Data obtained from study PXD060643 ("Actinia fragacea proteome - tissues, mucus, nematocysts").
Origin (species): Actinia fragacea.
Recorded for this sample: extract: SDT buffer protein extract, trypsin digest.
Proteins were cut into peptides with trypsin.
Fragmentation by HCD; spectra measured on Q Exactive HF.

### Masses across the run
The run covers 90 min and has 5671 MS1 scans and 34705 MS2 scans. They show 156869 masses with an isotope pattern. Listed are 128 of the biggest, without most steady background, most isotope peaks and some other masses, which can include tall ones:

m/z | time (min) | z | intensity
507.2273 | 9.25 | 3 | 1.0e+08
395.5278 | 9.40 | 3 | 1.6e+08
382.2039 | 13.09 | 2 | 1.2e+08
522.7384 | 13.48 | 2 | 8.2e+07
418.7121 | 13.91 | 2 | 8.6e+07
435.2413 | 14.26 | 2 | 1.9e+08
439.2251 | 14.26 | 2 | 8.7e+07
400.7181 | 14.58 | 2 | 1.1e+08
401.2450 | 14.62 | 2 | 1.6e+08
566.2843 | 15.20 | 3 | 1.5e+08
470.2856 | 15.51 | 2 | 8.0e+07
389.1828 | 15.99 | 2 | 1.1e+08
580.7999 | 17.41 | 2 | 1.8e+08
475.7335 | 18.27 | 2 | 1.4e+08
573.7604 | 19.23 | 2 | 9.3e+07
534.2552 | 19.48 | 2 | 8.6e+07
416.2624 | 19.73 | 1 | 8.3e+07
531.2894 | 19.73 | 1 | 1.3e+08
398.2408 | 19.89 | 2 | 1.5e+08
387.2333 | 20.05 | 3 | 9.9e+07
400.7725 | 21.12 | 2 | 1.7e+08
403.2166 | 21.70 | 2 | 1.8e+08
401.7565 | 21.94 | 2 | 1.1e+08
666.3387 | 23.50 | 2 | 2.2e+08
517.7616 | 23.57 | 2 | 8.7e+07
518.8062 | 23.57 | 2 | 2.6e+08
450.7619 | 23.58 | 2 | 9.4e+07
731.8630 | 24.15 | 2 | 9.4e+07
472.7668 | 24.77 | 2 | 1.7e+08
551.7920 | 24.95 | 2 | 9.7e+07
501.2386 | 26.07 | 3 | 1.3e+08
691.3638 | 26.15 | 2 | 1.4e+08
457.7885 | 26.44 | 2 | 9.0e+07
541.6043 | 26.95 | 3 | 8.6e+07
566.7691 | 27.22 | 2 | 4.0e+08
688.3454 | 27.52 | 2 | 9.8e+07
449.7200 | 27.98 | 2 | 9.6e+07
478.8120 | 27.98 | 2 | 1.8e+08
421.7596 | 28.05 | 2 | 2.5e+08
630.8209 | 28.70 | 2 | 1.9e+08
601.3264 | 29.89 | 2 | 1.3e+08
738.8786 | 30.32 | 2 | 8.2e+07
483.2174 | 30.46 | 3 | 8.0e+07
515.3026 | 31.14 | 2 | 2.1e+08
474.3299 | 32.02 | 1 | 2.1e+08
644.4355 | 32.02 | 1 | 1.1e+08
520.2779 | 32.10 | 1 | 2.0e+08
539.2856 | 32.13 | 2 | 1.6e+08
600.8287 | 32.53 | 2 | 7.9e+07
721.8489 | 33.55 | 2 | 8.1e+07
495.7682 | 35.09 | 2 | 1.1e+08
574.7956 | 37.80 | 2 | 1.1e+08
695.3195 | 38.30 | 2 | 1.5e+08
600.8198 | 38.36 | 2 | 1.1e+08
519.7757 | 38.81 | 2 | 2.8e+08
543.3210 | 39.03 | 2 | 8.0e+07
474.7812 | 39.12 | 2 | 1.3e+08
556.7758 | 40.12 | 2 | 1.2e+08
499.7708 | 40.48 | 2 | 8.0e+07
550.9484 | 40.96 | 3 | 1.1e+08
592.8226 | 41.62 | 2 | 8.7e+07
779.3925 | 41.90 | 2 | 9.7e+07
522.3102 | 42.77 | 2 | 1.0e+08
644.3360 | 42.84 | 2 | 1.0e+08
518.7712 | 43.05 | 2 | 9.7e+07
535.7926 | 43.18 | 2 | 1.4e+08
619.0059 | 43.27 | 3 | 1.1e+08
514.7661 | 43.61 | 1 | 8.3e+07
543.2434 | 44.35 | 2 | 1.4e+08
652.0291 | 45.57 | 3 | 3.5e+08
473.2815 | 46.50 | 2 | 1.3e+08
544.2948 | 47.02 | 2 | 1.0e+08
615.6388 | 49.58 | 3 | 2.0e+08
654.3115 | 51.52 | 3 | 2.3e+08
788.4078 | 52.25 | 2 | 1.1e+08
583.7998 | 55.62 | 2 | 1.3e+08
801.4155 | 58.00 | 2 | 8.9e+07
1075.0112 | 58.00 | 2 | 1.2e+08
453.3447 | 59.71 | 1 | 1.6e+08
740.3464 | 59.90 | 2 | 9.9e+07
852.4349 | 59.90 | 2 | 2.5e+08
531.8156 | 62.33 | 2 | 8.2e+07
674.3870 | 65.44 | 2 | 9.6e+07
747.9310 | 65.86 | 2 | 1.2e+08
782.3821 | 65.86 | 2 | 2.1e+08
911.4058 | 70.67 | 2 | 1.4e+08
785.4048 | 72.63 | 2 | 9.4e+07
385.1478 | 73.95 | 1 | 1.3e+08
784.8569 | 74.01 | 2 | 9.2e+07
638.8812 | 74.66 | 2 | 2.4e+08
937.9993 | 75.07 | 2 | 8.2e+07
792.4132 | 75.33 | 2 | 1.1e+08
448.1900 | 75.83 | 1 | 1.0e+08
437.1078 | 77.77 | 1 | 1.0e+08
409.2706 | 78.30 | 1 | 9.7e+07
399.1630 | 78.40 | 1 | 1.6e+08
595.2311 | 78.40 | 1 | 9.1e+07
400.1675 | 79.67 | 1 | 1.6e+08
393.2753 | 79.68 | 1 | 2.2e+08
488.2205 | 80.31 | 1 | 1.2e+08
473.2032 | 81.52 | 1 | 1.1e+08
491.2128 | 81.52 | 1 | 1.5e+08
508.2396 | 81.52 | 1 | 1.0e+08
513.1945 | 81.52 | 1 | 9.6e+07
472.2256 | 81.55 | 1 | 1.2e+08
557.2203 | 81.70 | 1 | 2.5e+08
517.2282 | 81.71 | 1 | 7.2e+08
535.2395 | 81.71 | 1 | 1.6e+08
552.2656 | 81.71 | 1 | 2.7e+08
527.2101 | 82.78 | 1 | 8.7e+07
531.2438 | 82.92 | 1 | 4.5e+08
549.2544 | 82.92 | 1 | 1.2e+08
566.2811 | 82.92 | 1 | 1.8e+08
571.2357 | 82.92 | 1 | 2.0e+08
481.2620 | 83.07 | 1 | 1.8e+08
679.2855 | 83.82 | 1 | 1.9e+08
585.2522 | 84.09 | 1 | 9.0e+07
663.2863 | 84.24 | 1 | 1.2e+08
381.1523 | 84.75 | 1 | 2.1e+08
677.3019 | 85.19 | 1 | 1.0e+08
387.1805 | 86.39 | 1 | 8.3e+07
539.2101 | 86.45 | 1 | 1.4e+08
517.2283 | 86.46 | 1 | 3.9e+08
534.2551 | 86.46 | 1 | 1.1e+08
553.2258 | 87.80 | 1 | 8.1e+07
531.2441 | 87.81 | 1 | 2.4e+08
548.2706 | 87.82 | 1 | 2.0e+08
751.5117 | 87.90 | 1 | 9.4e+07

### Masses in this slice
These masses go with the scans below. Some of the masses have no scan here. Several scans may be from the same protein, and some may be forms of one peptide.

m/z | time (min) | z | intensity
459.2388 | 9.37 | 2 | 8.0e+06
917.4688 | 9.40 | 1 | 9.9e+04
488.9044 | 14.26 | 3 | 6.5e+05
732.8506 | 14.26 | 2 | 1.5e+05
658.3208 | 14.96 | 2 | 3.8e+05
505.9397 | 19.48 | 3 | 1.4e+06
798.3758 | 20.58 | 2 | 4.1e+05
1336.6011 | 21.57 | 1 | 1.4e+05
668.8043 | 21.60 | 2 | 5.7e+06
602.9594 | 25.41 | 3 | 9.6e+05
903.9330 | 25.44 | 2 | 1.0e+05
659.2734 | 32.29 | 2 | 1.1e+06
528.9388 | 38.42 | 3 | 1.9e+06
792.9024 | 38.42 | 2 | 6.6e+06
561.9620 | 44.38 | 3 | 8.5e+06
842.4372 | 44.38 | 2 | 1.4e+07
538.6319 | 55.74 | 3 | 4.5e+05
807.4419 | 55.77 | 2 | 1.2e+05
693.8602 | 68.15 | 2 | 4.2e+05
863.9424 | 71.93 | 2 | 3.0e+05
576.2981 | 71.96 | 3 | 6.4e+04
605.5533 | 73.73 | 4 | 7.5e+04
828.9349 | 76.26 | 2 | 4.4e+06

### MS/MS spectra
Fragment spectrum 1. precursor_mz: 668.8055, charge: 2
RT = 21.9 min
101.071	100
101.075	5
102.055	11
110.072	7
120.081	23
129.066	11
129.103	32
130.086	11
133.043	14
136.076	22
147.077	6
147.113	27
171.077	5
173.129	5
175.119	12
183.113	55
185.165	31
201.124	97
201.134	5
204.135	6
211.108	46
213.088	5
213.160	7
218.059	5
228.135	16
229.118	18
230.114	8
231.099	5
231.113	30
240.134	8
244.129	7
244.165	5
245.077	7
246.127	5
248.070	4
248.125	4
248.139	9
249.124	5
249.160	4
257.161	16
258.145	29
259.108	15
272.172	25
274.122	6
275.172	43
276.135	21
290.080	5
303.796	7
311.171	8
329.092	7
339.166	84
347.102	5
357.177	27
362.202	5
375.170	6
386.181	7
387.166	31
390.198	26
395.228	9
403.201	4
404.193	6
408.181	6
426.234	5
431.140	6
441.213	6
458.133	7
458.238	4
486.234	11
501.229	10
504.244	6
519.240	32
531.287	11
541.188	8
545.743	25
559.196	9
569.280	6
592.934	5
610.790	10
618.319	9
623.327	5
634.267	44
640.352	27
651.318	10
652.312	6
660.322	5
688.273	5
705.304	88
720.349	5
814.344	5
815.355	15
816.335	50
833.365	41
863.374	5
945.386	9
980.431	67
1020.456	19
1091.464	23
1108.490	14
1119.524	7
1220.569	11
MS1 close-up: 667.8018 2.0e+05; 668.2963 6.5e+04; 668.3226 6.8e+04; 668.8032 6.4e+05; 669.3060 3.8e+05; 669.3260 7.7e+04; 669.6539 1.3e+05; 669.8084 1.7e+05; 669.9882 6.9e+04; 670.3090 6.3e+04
Possible sequences:
* EVQFQADEDQK (prob. 99%)
Protein: Myosin heavy chain, striated muscle-like isoform X1 (LOC116299520, A0A6P8IE54, Actinia tenebrosa)
Fragment annotation:
101.071 → imm. Q
102.055 → a1
120.081 → imm. F
129.103 → y1-H2O
130.086 → y1-NH3
147.113 → y1
201.124 → a2
211.108 → b2-H2O
228.135 → int. VQ
229.118 → b2
245.077 → int. DE
248.139 → int. QF-CO
257.161 → y2-H2O
258.145 → y2-NH3
275.172 → y2
276.135 → int. QF
339.166 → b3-H2O
357.177 → b3
390.198 → y3
404.193 → int. QFQ
408.181 → y7-H2O(2+)
431.140 → int. ADED
486.234 → b4-H2O
501.229 → y4-H2O
504.244 → b4
519.240 → y4
545.743 → y9-H2O(2+)
634.267 → y5
688.273 → y6-NH3
705.304 → y6
815.355 → y7-H2O
816.335 → y7-NH3
833.365 → y7
980.431 → y8
1091.464 → y9-NH3
1108.490 → y9

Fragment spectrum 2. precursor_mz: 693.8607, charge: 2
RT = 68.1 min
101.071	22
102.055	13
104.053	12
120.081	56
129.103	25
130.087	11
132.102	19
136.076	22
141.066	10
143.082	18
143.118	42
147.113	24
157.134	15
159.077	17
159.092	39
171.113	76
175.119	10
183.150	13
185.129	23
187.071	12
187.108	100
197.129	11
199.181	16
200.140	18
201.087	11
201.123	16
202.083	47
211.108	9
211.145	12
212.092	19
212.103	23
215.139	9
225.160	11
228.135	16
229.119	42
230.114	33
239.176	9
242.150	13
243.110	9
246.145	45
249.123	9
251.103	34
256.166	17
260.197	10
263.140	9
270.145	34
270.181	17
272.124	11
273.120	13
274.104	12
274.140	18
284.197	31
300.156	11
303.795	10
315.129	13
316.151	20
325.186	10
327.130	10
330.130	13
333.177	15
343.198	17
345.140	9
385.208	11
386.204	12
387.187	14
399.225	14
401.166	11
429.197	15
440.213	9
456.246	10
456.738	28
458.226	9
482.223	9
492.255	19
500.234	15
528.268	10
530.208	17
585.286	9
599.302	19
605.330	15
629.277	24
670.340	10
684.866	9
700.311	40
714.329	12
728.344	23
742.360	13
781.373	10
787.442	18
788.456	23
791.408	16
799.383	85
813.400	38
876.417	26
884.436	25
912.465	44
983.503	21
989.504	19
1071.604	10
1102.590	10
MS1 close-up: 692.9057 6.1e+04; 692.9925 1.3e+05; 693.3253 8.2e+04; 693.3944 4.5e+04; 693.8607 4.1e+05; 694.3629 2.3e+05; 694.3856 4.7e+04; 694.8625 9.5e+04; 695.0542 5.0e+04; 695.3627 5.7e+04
Possible sequences:
* VAVEEAEALAASNL (prob. 99%)
Protein: Myosin heavy chain, striated muscle-like isoform X1 (LOC116299520, A0A6P8IE54, Actinia tenebrosa)
Fragment annotation:
102.055 → imm. E
132.102 → y1
143.118 → a2
171.113 → b2
212.103 → int. AAS-H2O
228.135 → y2-H2O
229.119 → y2-NH3
230.114 → int. AAS
246.145 → y2
256.166 → int. ALA
270.181 → b3
272.124 → int. AEA
273.120 → int. ASN
300.156 → int. AVE
316.151 → y3-NH3
330.130 → int. EEA
333.177 → y3
343.198 → int. LAAS
385.208 → int. AEAL
386.204 → y4-H2O
387.187 → y4-NH3
399.225 → b4
401.166 → int. EAEA
429.197 → int. AVEE
458.226 → y5-NH3
528.268 → b5
599.302 → b6
728.344 → b7
781.373 → b8-H2O
799.383 → b8
912.465 → b9
983.503 → b10

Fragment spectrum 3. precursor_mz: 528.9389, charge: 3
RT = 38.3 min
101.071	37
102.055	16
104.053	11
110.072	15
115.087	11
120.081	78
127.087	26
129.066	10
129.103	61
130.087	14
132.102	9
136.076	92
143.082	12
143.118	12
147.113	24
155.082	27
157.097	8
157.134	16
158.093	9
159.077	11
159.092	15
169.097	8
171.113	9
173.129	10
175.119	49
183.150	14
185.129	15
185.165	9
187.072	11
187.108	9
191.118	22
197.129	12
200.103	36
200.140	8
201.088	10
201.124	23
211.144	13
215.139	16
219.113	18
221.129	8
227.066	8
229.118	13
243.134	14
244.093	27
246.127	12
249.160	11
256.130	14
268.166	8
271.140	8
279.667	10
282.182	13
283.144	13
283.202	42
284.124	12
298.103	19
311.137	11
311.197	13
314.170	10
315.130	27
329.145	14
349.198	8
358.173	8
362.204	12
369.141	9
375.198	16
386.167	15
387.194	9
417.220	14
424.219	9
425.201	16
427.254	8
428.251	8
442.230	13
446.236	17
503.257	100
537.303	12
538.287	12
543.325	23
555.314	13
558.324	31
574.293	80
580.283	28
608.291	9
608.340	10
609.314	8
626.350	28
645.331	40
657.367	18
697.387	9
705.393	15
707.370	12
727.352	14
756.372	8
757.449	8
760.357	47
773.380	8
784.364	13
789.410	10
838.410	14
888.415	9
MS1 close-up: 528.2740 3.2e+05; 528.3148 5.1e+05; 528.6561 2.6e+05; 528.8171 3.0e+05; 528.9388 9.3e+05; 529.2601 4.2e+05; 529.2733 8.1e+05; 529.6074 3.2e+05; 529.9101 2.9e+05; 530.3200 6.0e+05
Possible sequences:
* QAELLAAQDAAGAAER (prob. 99%)
Protein: Myosin heavy chain, striated muscle-like isoform X1 (LOC116299520, A0A6P8IE54, Actinia tenebrosa)
Fragment annotation:
101.071 → a1
102.055 → imm. E
158.093 → y1-NH3
175.119 → y1
200.103 → b2
271.140 → int. AAQ
311.137 → b3-H2O
314.170 → int. AEL
315.130 → int. AQD
329.145 → b3
358.173 → y3-NH3
375.198 → y3
386.167 → int. AAQD
424.219 → b4-H2O
425.201 → b4-NH3
427.254 → int. AELL
442.230 → b4
446.236 → y4
503.257 → y5
537.303 → b5-H2O
538.287 → b5-NH3
555.314 → b5
574.293 → y6
608.340 → b6-H2O
626.350 → b6
645.331 → y7
697.387 → b7
760.357 → y8
888.415 → y9

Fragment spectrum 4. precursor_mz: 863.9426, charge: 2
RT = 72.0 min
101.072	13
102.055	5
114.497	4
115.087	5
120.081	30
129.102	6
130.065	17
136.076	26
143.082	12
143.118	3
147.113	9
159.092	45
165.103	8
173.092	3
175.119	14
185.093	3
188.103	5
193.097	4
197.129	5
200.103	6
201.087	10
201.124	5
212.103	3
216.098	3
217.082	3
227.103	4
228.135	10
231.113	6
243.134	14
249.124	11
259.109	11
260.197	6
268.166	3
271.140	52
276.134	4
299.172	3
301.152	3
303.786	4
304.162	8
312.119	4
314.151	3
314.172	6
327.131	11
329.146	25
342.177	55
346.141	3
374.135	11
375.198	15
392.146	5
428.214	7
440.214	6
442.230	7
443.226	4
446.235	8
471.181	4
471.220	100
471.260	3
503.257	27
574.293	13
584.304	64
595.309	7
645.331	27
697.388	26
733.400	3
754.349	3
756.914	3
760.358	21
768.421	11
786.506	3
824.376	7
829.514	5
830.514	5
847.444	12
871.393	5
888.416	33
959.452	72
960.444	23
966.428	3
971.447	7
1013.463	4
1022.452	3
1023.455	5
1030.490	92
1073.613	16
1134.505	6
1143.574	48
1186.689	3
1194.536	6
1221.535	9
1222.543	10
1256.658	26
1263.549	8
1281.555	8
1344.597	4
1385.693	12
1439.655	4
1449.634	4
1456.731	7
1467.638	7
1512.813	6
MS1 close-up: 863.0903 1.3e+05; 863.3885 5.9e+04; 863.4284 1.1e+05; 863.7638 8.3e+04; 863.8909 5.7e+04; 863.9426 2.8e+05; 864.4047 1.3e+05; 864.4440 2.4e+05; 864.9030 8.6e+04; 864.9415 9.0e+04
Against scan 3, this peptide measures about 142.08 Da heavier. The peaks in common include scan 3's y1, y3, y4, y5, y6, y7, y8 and y9. Moved by the same mass: that scan's b2 to 342.177 (b3 here), b3 to 471.220 (b4 here), b4 to 584.304 (b5 here), b5 to 697.388 (b6 here), b6 to 768.421 (b7 here).
Possible sequences:
* (+43.01)-VQAELLAAQDAAGAAER (prob. 90%)
Protein: Myosin heavy chain, striated muscle-like isoform X1 (LOC116299520, A0A6P8IE54, Actinia tenebrosa)
Fragment annotation:
101.072 → imm. Q
102.055 → imm. E
115.087 → a1
143.082 → b1
173.092 → int. AE-CO
175.119 → y1
200.103 → int. QA
201.087 → int. AE
243.134 → int. EL
271.140 → b2
304.162 → y2
314.172 → int. AEL
329.146 → int. QAE
342.177 → b3
375.198 → y3
442.230 → int. QAEL
443.226 → a4
446.235 → y4
471.220 → b4
503.257 → y5
574.293 → y6
584.304 → b5
645.331 → y7
697.388 → b6
760.358 → y8
768.421 → b7
871.393 → y9-NH3
888.416 → y9
959.452 → y10
1013.463 → y11-NH3
1030.490 → y11
1143.574 → y12
1256.658 → y13
1385.693 → y14
1456.731 → y15

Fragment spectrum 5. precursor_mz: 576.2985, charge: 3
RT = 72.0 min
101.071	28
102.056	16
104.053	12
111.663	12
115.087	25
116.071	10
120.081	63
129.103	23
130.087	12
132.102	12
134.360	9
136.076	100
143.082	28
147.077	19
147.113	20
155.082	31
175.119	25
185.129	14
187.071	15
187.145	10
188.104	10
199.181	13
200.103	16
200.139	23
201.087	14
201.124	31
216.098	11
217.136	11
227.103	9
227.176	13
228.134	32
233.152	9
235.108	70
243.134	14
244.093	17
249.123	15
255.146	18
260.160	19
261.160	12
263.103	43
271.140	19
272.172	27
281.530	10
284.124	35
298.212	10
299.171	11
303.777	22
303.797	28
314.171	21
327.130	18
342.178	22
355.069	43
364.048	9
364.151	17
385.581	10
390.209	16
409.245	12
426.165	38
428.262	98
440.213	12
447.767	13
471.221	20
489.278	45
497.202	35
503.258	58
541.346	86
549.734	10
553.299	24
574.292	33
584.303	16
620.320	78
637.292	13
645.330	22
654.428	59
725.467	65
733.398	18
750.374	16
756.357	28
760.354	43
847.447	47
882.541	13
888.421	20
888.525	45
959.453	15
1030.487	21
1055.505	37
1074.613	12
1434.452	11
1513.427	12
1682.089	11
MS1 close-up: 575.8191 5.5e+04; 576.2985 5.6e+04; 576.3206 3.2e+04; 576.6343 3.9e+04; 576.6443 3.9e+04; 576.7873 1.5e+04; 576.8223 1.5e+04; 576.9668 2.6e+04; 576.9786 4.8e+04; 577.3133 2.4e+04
The same neutral mass as scan 4, at another charge and at about the same time. Shared peaks include that scan's y1, y5, y6, y7, y8, y9, y10 and y11.
Possible sequences:
* (+43.01)-VQAELLAAQDAAGAAER (prob. 90%)
Protein: Myosin heavy chain, striated muscle-like isoform X1 (LOC116299520, A0A6P8IE54, Actinia tenebrosa)
Fragment annotation:
101.071 → imm. Q
102.056 → imm. E
115.087 → a1
143.082 → b1
175.119 → y1
188.104 → y3(2+)
271.140 → b2
342.178 → b3
471.221 → b4
503.258 → y5
574.292 → y6
584.303 → b5
620.320 → y13-NH3(2+)
645.330 → y7
760.354 → y8
888.421 → y9
959.453 → y10
1030.487 → y11

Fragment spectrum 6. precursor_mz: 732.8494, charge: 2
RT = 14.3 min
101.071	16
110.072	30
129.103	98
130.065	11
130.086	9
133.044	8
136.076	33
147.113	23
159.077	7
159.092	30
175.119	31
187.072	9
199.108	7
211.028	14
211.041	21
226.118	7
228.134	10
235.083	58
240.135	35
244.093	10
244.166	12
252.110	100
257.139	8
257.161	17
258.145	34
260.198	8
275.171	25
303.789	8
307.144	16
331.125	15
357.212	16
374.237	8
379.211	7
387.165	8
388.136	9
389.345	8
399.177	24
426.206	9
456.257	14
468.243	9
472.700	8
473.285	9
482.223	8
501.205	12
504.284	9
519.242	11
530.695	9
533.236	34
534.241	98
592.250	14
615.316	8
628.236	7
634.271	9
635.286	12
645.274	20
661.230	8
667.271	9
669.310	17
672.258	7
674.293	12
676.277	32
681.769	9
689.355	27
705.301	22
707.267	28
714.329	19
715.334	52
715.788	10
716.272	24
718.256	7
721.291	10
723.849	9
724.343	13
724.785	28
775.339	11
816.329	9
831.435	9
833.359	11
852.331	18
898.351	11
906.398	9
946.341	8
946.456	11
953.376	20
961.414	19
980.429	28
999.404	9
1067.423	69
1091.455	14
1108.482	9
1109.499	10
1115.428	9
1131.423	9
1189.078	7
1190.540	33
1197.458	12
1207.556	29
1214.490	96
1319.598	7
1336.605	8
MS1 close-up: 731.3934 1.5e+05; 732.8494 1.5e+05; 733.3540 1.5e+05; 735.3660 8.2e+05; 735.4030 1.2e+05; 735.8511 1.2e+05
Against scan 1, this peptide measures about 128.09 Da heavier. The peaks in common include scan 1's y1, y2, y4, y5, y6, y7, y8 and y9. Moved by the same mass: scan 1's b2 to 357.212 (b3 here).
Possible sequences:
* KEVQFQADEDQK (prob. 99%)
Protein: Myosin heavy chain, striated muscle-like isoform X1 (LOC116299520, A0A6P8IE54, Actinia tenebrosa)
Fragment annotation:
101.071 → imm. Q
129.103 → y1-H2O
130.086 → y1-NH3
147.113 → y1
240.135 → b2-H2O
257.161 → y2-H2O
258.145 → b2
275.171 → y2
357.212 → b3
468.243 → b4-NH3
519.242 → y4
615.316 → b5-NH3
634.271 → y5
705.301 → y6
723.849 → precursor-H2O(2+)
724.343 → precursor-NH3(2+)
816.329 → y7-NH3
831.435 → b7
833.359 → y7
946.456 → b8
980.429 → y8
1091.455 → y9-NH3
1108.482 → y9
1190.540 → b10
1207.556 → y10
1319.598 → y11-NH3
1336.605 → y11

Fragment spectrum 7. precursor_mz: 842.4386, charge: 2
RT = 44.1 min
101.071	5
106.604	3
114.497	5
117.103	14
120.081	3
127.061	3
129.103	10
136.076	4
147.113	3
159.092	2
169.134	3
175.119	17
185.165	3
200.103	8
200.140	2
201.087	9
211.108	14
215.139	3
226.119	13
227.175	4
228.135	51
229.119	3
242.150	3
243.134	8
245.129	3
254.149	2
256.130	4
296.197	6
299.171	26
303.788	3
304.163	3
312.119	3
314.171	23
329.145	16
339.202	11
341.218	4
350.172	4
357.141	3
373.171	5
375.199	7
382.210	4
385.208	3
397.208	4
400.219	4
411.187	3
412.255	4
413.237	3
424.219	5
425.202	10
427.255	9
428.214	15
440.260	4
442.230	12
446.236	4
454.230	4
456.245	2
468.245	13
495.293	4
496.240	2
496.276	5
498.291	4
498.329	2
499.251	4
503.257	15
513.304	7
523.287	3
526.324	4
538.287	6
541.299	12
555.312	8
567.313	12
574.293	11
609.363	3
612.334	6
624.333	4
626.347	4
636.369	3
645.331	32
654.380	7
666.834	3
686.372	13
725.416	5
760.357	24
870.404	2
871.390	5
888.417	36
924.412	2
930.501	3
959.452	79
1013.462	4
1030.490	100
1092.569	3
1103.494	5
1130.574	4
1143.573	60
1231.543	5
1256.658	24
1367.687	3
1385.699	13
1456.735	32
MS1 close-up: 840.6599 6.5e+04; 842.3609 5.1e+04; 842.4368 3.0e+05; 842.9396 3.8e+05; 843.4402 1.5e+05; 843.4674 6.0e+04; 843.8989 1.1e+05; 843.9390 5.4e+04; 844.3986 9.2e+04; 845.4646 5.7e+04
Against scan 4, this peptide measures about 43.01 Da lighter. Recurring here: that scan's y8, y9, y10, y11, y12, y13, y14 and y15. Shifted by that mass: scan 4's b2 to 228.135, b3 to 299.171, b4 to 428.214, b5 to 541.299, b6 to 654.380.
Possible sequences:
* VQAELLAAQDAAGAAER (prob. 99%)
Protein: Myosin heavy chain, striated muscle-like isoform X1 (LOC116299520, A0A6P8IE54, Actinia tenebrosa)
Fragment annotation:
101.071 → imm. Q
175.119 → y1
200.103 → int. QA
200.140 → a2
201.087 → int. AE
211.108 → b2-NH3
215.139 → int. EL-CO
227.175 → int. LL
228.135 → b2
243.134 → int. EL
299.171 → b3
304.163 → y2
314.171 → int. AEL
329.145 → int. QAE
375.199 → y3
400.219 → a4
411.187 → b4-NH3
427.255 → int. AELL
428.214 → b4
442.230 → int. QAEL
446.236 → y4
503.257 → y5
513.304 → a5
523.287 → b5-H2O
541.299 → b5
574.293 → y6
636.369 → b6-H2O
645.331 → y7
654.380 → b6
725.416 → b7
760.357 → y8
870.404 → y9-H2O
871.390 → y9-NH3
888.417 → y9
959.452 → y10
1013.462 → y11-NH3
1030.490 → y11
1092.569 → b11-H2O
1143.573 → y12
1256.658 → y13
1367.687 → y14-H2O
1385.699 → y14
1456.735 → y15

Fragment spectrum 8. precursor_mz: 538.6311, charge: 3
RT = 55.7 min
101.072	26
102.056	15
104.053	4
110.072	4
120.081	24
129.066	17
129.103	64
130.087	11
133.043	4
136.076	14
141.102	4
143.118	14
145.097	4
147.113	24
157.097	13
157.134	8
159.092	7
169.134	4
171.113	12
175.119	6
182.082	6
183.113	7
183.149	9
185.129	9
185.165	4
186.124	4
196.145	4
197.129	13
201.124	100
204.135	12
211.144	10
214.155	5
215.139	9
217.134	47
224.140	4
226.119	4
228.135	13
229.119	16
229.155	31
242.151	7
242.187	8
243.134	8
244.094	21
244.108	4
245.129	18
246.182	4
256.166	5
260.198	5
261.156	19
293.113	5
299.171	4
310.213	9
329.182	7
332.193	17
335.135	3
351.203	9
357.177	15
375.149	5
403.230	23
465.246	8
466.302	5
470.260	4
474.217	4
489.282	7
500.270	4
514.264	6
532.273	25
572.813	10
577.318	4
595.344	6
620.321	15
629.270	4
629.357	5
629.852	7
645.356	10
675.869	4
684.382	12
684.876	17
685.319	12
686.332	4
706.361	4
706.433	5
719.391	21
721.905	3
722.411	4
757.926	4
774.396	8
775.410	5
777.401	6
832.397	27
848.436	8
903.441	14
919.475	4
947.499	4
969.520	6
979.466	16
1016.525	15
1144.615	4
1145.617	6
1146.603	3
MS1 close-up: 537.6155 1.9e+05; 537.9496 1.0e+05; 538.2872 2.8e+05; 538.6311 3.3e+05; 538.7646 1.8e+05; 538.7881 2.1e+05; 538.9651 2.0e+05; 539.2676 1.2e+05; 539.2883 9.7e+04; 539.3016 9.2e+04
Possible sequences:
* DLQLKIEELEAAGGK (prob. 99%)
Protein: Myosin heavy chain, striated muscle-like isoform X1 (LOC116299520, A0A6P8IE54, Actinia tenebrosa)
Fragment annotation:
101.072 → imm. Q
102.056 → imm. E
129.103 → y1-H2O
130.087 → y1-NH3
147.113 → y1
186.124 → y2-H2O
201.124 → a2
204.135 → y2
229.119 → b2
261.156 → y3
329.182 → a3
332.193 → y4
357.177 → b3
403.230 → y5
470.260 → b4
500.270 → int. KIEE
514.264 → y6-H2O
532.273 → y6
572.813 → y11(2+)
629.357 → y12(2+)
629.852 → y12(2+) iso1
645.356 → y7
684.382 → y13-H2O(2+)
684.876 → y13-NH3(2+)
774.396 → y8
903.441 → y9
969.520 → b8
1016.525 → y10
1144.615 → y11

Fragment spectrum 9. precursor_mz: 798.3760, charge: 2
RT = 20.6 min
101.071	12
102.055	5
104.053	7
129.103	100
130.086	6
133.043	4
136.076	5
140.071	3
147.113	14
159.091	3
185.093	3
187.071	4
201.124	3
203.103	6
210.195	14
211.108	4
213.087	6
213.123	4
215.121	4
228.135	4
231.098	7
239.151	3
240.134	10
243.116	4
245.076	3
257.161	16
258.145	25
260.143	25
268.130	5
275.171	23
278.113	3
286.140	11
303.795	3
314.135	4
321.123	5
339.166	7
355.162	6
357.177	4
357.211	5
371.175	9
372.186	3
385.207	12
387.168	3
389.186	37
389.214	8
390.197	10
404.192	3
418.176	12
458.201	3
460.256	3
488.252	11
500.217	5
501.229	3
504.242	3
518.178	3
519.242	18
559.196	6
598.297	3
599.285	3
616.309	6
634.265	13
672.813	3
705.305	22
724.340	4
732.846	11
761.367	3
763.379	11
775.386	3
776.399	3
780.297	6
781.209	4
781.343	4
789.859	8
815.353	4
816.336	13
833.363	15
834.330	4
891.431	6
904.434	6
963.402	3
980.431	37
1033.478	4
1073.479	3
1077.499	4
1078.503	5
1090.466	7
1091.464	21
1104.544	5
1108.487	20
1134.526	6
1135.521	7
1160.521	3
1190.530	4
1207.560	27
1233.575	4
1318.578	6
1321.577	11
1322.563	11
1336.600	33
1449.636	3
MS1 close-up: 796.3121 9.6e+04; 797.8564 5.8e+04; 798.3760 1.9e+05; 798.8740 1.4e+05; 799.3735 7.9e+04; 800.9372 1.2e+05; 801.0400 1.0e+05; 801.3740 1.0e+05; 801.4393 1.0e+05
Relative to scan 6, this peptide measures about 131.05 Da heavier. The peaks in common include that scan's y4, y5, y6, y7, y8, y9, y10 and y11. Shifted by that mass: scan 6's b8 to 1077.499 (b9 here), b10 to 1321.577 (b11 here).
Possible sequences:
* MKEVQFQADEDQK (prob. 99%)
Protein: Myosin heavy chain, striated muscle-like isoform X1 (LOC116299520, A0A6P8IE54, Actinia tenebrosa)
Fragment annotation:
101.071 → imm. Q
102.055 → imm. E
104.053 → imm. M
129.103 → y1-H2O
130.086 → y1-NH3
147.113 → y1
187.071 → int. AD
228.135 → int. VQ
243.116 → b2-NH3
245.076 → int. DE
257.161 → y2-H2O
258.145 → y2-NH3
260.143 → b2
275.171 → y2
339.166 → int. EVQ-H2O
357.177 → int. EVQ
357.211 → int. KEV
371.175 → b3-H2O
372.186 → y3-H2O
389.186 → b3
390.197 → y3
404.192 → int. QFQ
460.256 → a4
488.252 → b4
501.229 → y4-H2O
504.242 → int. EVQF
519.242 → y4
598.297 → b5-H2O
599.285 → b5-NH3
616.309 → b5
634.265 → y5
705.305 → y6
724.340 → y12-NH3(2+)
732.846 → y12(2+)
763.379 → b6
789.859 → precursor-NH3(2+)
815.353 → y7-H2O
816.336 → y7-NH3
833.363 → y7
891.431 → b7
963.402 → y8-NH3
980.431 → y8
1077.499 → b9
1078.503 → b9 iso1
1090.466 → y9-H2O
1091.464 → y9-NH3
1108.487 → y9
1190.530 → y10-NH3
1207.560 → y10
1318.578 → y11-H2O
1321.577 → b11
1336.600 → y11
1449.636 → b12

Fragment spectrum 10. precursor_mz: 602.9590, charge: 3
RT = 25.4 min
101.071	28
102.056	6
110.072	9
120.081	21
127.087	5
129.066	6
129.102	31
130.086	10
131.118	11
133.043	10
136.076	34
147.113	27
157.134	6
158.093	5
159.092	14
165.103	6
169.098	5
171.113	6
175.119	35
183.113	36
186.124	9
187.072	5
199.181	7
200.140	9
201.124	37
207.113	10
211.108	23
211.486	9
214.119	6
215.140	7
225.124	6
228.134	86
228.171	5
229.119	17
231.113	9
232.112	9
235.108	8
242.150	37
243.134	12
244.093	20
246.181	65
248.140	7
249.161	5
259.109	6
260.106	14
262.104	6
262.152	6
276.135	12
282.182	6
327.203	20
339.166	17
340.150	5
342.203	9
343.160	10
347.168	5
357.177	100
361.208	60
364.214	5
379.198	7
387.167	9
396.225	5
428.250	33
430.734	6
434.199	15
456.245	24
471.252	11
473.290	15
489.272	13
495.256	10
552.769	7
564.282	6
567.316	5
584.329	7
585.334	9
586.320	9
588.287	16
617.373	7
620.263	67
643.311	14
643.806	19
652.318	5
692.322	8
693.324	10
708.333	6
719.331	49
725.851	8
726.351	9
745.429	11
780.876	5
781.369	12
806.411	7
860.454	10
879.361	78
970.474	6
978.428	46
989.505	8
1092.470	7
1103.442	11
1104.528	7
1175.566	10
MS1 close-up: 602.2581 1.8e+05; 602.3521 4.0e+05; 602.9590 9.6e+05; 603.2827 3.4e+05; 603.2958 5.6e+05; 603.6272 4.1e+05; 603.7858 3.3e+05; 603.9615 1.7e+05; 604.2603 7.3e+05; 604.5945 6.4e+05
Relative to scan 1, this peptide measures about 470.26 Da heavier. Recurring here: that scan's b2 and b3. Shifted by that mass: that scan's y1 to 617.373 (y5 here), y2 to 745.429 (y6 here), y3 to 860.454 (y7 here), y4 to 989.505 (y8 here), y5 to 1104.528 (y9 here).
Possible sequences:
* EVQFQADEDQKNLSR (prob. 99%)
Protein: Myosin heavy chain, striated muscle-like isoform X1 (LOC116299520, A0A6P8IE54, Actinia tenebrosa)
Fragment annotation:
101.071 → imm. Q
102.056 → a1
120.081 → imm. F
158.093 → y1-NH3
175.119 → y1
201.124 → a2
211.108 → b2-H2O
229.119 → b2
262.152 → y2
339.166 → b3-H2O
340.150 → b3-NH3
357.177 → b3
364.214 → y6-H2O(2+)
430.734 → y7(2+)
489.272 → y4
495.256 → y8(2+)
552.769 → y9(2+)
588.287 → y10(2+)
617.373 → y5
643.311 → y11-H2O(2+)
643.806 → y11-NH3(2+)
652.318 → y11(2+)
725.851 → y12(2+)
726.351 → y12(2+) iso1
745.429 → y6
780.876 → y13-H2O(2+)
781.369 → y13-NH3(2+)
860.454 → y7
989.505 → y8
1104.528 → y9
1175.566 → y10

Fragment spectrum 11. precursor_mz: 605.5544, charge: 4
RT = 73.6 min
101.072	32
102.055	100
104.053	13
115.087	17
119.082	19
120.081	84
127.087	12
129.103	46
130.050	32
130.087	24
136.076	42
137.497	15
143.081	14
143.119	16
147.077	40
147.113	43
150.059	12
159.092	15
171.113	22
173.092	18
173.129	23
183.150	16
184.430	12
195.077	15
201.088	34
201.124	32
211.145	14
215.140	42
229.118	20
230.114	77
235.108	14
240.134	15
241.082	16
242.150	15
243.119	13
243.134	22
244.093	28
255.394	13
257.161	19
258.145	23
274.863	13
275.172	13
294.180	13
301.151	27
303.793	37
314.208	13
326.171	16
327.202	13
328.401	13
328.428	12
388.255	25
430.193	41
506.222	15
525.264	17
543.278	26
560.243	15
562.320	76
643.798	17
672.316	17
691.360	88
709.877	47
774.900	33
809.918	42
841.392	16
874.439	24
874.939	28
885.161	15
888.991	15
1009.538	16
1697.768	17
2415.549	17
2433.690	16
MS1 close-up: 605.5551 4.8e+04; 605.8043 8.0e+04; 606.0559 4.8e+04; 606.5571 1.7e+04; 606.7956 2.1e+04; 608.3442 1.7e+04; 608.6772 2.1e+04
Possible sequences: not identified

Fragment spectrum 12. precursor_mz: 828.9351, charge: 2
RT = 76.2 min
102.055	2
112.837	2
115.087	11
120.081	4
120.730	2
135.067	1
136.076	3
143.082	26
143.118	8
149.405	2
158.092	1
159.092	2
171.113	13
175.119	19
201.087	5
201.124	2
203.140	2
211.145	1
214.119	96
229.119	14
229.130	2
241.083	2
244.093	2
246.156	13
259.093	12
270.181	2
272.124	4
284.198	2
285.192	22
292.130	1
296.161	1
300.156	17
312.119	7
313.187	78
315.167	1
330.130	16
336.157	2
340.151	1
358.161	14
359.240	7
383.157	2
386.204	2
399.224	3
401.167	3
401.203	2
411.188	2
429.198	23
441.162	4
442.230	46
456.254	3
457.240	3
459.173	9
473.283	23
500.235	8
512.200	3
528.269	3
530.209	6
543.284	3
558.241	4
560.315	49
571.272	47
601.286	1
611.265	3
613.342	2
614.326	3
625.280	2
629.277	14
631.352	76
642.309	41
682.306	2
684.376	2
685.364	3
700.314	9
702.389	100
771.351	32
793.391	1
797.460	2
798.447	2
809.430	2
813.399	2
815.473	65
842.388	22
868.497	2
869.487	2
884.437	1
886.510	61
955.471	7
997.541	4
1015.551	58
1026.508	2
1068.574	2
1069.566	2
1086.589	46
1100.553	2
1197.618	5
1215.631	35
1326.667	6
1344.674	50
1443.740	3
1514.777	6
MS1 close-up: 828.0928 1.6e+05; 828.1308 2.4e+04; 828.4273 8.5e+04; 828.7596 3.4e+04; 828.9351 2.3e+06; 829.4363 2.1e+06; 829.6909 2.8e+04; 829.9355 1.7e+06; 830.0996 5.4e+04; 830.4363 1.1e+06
Possible sequences:
* (+43.01)-VAVEEAEALAASNLAR (prob. 90%)
Protein: Myosin heavy chain, striated muscle-like isoform X1 (LOC116299520, A0A6P8IE54, Actinia tenebrosa)
Fragment annotation:
102.055 → imm. E
115.087 → a1
143.082 → b1
143.118 → int. AV-CO
158.092 → y1-NH3
171.113 → int. AV
175.119 → y1
201.087 → int. EA
201.124 → int. VE-CO
214.119 → b2
229.119 → int. VE
229.130 → y2-NH3
241.083 → int. EE-H2O
246.156 → y2
259.093 → int. EE
272.124 → int. AEA
285.192 → a3
300.156 → int. AVE
312.119 → int. EEA-H2O
313.187 → b3
315.167 → int. SNL
330.130 → int. EEA
340.151 → int. VEE-H2O
358.161 → int. VEE
359.240 → y3
386.204 → int. ASNL
401.167 → int. EAEA
429.198 → int. AVEE
442.230 → b4
456.254 → y4-NH3
459.173 → int. EEAE
473.283 → y4
543.284 → y5-NH3
560.315 → y5
571.272 → b5
613.342 → y6-H2O
614.326 → y6-NH3
631.352 → y6
642.309 → b6
684.376 → y7-H2O
685.364 → y7-NH3
702.389 → y7
771.351 → b7
797.460 → y8-H2O
798.447 → y8-NH3
815.473 → y8
842.388 → b8
868.497 → y9-H2O
869.487 → y9-NH3
886.510 → y9
955.471 → b9
997.541 → y10-H2O
1015.551 → y10
1026.508 → b10
1068.574 → y11-H2O
1069.566 → y11-NH3
1086.589 → y11
1197.618 → y12-H2O
1215.631 → y12
1326.667 → y13-H2O
1344.674 → y13
1443.740 → y14
1514.777 → y15

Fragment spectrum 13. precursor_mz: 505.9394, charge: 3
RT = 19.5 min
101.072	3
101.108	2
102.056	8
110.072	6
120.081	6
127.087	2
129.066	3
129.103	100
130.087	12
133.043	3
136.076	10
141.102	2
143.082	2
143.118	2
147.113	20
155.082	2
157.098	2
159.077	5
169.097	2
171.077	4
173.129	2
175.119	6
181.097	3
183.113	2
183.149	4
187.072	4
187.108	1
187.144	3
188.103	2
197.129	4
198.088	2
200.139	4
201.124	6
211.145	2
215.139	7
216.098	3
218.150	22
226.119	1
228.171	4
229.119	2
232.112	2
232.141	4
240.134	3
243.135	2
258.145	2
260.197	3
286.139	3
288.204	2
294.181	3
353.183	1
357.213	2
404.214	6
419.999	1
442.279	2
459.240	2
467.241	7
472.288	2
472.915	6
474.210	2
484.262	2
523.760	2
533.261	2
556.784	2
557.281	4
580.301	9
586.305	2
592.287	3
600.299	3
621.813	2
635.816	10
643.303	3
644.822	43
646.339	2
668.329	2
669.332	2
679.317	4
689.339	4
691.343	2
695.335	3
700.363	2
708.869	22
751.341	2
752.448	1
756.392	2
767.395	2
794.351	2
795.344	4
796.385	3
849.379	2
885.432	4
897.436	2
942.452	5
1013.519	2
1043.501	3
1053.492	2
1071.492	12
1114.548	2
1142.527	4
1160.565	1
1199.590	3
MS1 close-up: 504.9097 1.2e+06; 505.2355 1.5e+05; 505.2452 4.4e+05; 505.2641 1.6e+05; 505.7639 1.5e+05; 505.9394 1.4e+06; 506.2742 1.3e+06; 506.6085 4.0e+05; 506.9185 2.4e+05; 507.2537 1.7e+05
Possible sequences:
* VKELERDLEGEAK (prob. 99%)
Protein: Myosin heavy chain, striated muscle-like isoform X1 (LOC116299520, A0A6P8IE54, Actinia tenebrosa)
Fragment annotation:
101.108 → imm. K
102.056 → imm. E
129.103 → y1-H2O
130.087 → y1-NH3
147.113 → y1
200.139 → y2-H2O
201.124 → y2-NH3
211.145 → b2-NH3
218.150 → y2
228.171 → b2
357.213 → b3
404.214 → y4
459.240 → y8(2+)
472.915 → y12(3+)
523.760 → y9(2+)
533.261 → y5
580.301 → y10(2+)
635.816 → y11-H2O(2+)
644.822 → y11(2+)
646.339 → y6
700.363 → y12-NH3(2+)
708.869 → y12(2+)

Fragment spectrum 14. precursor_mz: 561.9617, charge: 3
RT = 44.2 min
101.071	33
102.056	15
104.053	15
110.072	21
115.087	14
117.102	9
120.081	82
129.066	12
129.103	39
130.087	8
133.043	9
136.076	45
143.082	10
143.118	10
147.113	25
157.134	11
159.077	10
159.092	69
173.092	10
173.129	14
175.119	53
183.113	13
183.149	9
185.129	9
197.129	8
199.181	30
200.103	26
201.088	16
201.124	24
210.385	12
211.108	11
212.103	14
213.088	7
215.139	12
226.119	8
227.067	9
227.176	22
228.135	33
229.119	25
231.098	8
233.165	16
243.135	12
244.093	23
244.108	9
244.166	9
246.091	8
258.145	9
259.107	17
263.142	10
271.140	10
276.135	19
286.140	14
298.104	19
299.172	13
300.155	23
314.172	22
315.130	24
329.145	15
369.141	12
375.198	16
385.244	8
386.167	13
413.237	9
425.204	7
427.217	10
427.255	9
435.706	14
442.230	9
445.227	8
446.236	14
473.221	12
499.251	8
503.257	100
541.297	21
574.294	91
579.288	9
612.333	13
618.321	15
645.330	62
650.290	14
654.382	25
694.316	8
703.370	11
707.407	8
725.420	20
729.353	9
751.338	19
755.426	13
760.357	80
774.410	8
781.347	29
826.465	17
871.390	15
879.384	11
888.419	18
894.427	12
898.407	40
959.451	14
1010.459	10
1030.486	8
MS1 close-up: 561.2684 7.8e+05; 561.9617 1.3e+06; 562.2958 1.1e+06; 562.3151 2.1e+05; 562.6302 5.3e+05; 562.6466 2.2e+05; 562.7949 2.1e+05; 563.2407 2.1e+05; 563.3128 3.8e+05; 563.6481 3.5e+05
The same neutral mass as scan 7, at another charge and at about the same time. Recurring here: scan 7's y4, y5, y6, y7, y8, y9, y10 and y11.
Possible sequences:
* VQAELLAAQDAAGAAER (prob. 99%)
Protein: Myosin heavy chain, striated muscle-like isoform X1 (LOC116299520, A0A6P8IE54, Actinia tenebrosa)
Fragment annotation:
101.071 → imm. Q
102.056 → imm. E
175.119 → y1
200.103 → int. AAG
211.108 → b2-NH3
228.135 → b2
271.140 → int. AAQ
299.172 → b3
314.172 → int. AEL
315.130 → int. AQD
329.145 → int. QAE
375.198 → y3
386.167 → int. AAQD
427.255 → int. AELL
435.706 → y9-H2O(2+)
442.230 → int. QAEL
446.236 → y4
503.257 → y5
541.297 → b5
574.294 → y6
645.330 → y7
654.382 → b6
707.407 → b7-H2O
725.420 → b7
760.357 → y8
871.390 → y9-NH3
888.419 → y9
959.451 → y10
1030.486 → y11

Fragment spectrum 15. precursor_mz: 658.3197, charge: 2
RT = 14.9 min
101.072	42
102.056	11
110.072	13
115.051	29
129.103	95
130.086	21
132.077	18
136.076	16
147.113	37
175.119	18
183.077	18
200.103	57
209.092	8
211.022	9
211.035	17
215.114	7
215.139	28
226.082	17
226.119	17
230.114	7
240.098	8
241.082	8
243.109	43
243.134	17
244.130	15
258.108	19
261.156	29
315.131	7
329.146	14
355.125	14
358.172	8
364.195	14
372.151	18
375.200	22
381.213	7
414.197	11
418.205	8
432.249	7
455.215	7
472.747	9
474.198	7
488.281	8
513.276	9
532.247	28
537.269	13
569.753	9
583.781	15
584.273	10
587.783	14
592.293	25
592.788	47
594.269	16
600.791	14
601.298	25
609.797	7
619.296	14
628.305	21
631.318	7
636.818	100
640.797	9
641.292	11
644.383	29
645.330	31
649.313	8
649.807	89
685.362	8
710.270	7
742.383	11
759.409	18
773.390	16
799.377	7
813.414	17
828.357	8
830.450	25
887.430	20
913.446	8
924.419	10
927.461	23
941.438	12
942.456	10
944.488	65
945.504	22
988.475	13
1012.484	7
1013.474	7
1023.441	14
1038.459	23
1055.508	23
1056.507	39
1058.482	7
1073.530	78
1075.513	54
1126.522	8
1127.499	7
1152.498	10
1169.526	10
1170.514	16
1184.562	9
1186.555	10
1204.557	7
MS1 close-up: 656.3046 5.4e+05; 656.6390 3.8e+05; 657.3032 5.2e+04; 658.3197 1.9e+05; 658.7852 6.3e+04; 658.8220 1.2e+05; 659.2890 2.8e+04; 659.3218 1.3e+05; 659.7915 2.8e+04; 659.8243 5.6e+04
Possible sequences:
* (+43.01)-AQENADRLNNK (prob. 85%)
* none of these (prob. 15%)
Protein: Myosin heavy chain, striated muscle-like isoform X1 (LOC116299520, A0A6P8IE54, Actinia tenebrosa)
Fragment annotation:
101.072 → imm. Q
102.056 → imm. E
115.051 → b1
129.103 → y1-H2O
130.086 → y1-NH3
147.113 → y1
215.114 → a2
226.082 → b2-NH3
230.114 → int. QE-CO
240.098 → int. QE-H2O
243.109 → b2
244.130 → y2-NH3
258.108 → int. QE
261.156 → y2
315.131 → int. ENA
355.125 → b3-NH3
358.172 → y3-NH3
372.151 → b3
375.200 → y3
472.747 → y8(2+)
488.281 → y4
537.269 → y9(2+)
592.293 → y10-H2O(2+)
592.788 → y10-NH3(2+)
601.298 → y10(2+)
644.383 → y5
649.313 → precursor-H2O(2+)
649.807 → precursor-NH3(2+)
742.383 → y6-NH3
759.409 → y6
813.414 → y7-NH3
828.357 → b7
830.450 → y7
913.446 → a8
924.419 → b8-NH3
927.461 → y8-NH3
941.438 → b8
944.488 → y8
1038.459 → b9-NH3
1055.508 → y9-H2O
1056.507 → y9-NH3
1073.530 → y9
1152.498 → b10-NH3
1169.526 → b10
1184.562 → y10-NH3

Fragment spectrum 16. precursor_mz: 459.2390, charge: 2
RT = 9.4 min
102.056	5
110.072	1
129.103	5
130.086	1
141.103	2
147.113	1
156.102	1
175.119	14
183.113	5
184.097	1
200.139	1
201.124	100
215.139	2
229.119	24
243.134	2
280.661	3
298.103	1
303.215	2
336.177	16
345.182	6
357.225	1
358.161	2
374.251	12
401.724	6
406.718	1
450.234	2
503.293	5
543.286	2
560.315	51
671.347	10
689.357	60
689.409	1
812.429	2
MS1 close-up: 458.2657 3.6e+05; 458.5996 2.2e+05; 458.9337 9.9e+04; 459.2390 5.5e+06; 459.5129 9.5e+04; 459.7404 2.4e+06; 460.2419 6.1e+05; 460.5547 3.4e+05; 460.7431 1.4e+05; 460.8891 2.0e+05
Possible sequences:
* DLEGEAKR (prob. 99%)
Protein: Myosin heavy chain, striated muscle-like isoform X1 (LOC116299520, A0A6P8IE54, Actinia tenebrosa)
Fragment annotation:
102.056 → imm. E
175.119 → y1
200.139 → int. AK
201.124 → a2
215.139 → int. LE-CO
229.119 → b2
243.134 → int. LE
280.661 → y5(2+)
303.215 → y2
336.177 → y6-H2O(2+)
345.182 → y6(2+)
357.225 → y3-NH3
358.161 → b3
374.251 → y3
401.724 → y7(2+)
450.234 → precursor-H2O(2+)
503.293 → y4
543.286 → y5-NH3
560.315 → y5
671.347 → y6-H2O
689.357 → y6

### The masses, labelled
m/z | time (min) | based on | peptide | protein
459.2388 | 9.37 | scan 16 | DLEGEAKR | Myosin heavy chain, striated muscle-like isoform X1 (A0A6P8IE54)
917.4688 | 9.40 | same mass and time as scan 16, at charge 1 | DLEGEAKR | Myosin heavy chain, striated muscle-like isoform X1 (A0A6P8IE54)
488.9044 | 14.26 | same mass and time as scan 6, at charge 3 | KEVQFQADEDQK | Myosin heavy chain, striated muscle-like isoform X1 (A0A6P8IE54)
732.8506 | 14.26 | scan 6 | KEVQFQADEDQK | Myosin heavy chain, striated muscle-like isoform X1 (A0A6P8IE54)
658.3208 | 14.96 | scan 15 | (+43.01)-AQENADRLNNK | Myosin heavy chain, striated muscle-like isoform X1 (A0A6P8IE54)
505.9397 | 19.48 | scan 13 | VKELERDLEGEAK | Myosin heavy chain, striated muscle-like isoform X1 (A0A6P8IE54)
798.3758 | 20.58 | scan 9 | MKEVQFQADEDQK | Myosin heavy chain, striated muscle-like isoform X1 (A0A6P8IE54)
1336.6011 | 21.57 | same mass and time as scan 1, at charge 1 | EVQFQADEDQK | Myosin heavy chain, striated muscle-like isoform X1 (A0A6P8IE54)
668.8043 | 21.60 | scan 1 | EVQFQADEDQK | Myosin heavy chain, striated muscle-like isoform X1 (A0A6P8IE54)
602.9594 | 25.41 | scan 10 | EVQFQADEDQKNLSR | Myosin heavy chain, striated muscle-like isoform X1 (A0A6P8IE54)
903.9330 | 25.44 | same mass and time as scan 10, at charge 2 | EVQFQADEDQKNLSR | Myosin heavy chain, striated muscle-like isoform X1 (A0A6P8IE54)
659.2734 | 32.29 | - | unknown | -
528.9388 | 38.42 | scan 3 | QAELLAAQDAAGAAER | Myosin heavy chain, striated muscle-like isoform X1 (A0A6P8IE54)
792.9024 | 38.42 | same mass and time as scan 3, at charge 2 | QAELLAAQDAAGAAER | Myosin heavy chain, striated muscle-like isoform X1 (A0A6P8IE54)
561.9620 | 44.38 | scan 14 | VQAELLAAQDAAGAAER | Myosin heavy chain, striated muscle-like isoform X1 (A0A6P8IE54)
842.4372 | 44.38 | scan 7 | VQAELLAAQDAAGAAER | Myosin heavy chain, striated muscle-like isoform X1 (A0A6P8IE54)
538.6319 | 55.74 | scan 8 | DLQLKIEELEAAGGK | Myosin heavy chain, striated muscle-like isoform X1 (A0A6P8IE54)
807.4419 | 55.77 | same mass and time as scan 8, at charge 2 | DLQLKIEELEAAGGK | Myosin heavy chain, striated muscle-like isoform X1 (A0A6P8IE54)
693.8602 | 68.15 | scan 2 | VAVEEAEALAASNL | Myosin heavy chain, striated muscle-like isoform X1 (A0A6P8IE54)
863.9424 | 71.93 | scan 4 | (+43.01)-VQAELLAAQDAAGAAER | Myosin heavy chain, striated muscle-like isoform X1 (A0A6P8IE54)
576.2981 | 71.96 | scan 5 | (+43.01)-VQAELLAAQDAAGAAER | Myosin heavy chain, striated muscle-like isoform X1 (A0A6P8IE54)
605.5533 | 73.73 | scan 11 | unknown | -
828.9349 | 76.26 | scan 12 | (+43.01)-VAVEEAEALAASNLAR | Myosin heavy chain, striated muscle-like isoform X1 (A0A6P8IE54)

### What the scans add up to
- Scans 1, 2, 3, 4, 5, 6, 7, 8, 9, 10, 12, 13, 14, 15 and 16: 12 peptides of Myosin heavy chain, striated muscle-like isoform X1 (LOC116299520, A0A6P8IE54, Actinia tenebrosa). These scans cover residues 1755-1771, 1782-1796, 1809-1822, 1837-1864 and 1870-1885 of its 1948 residues.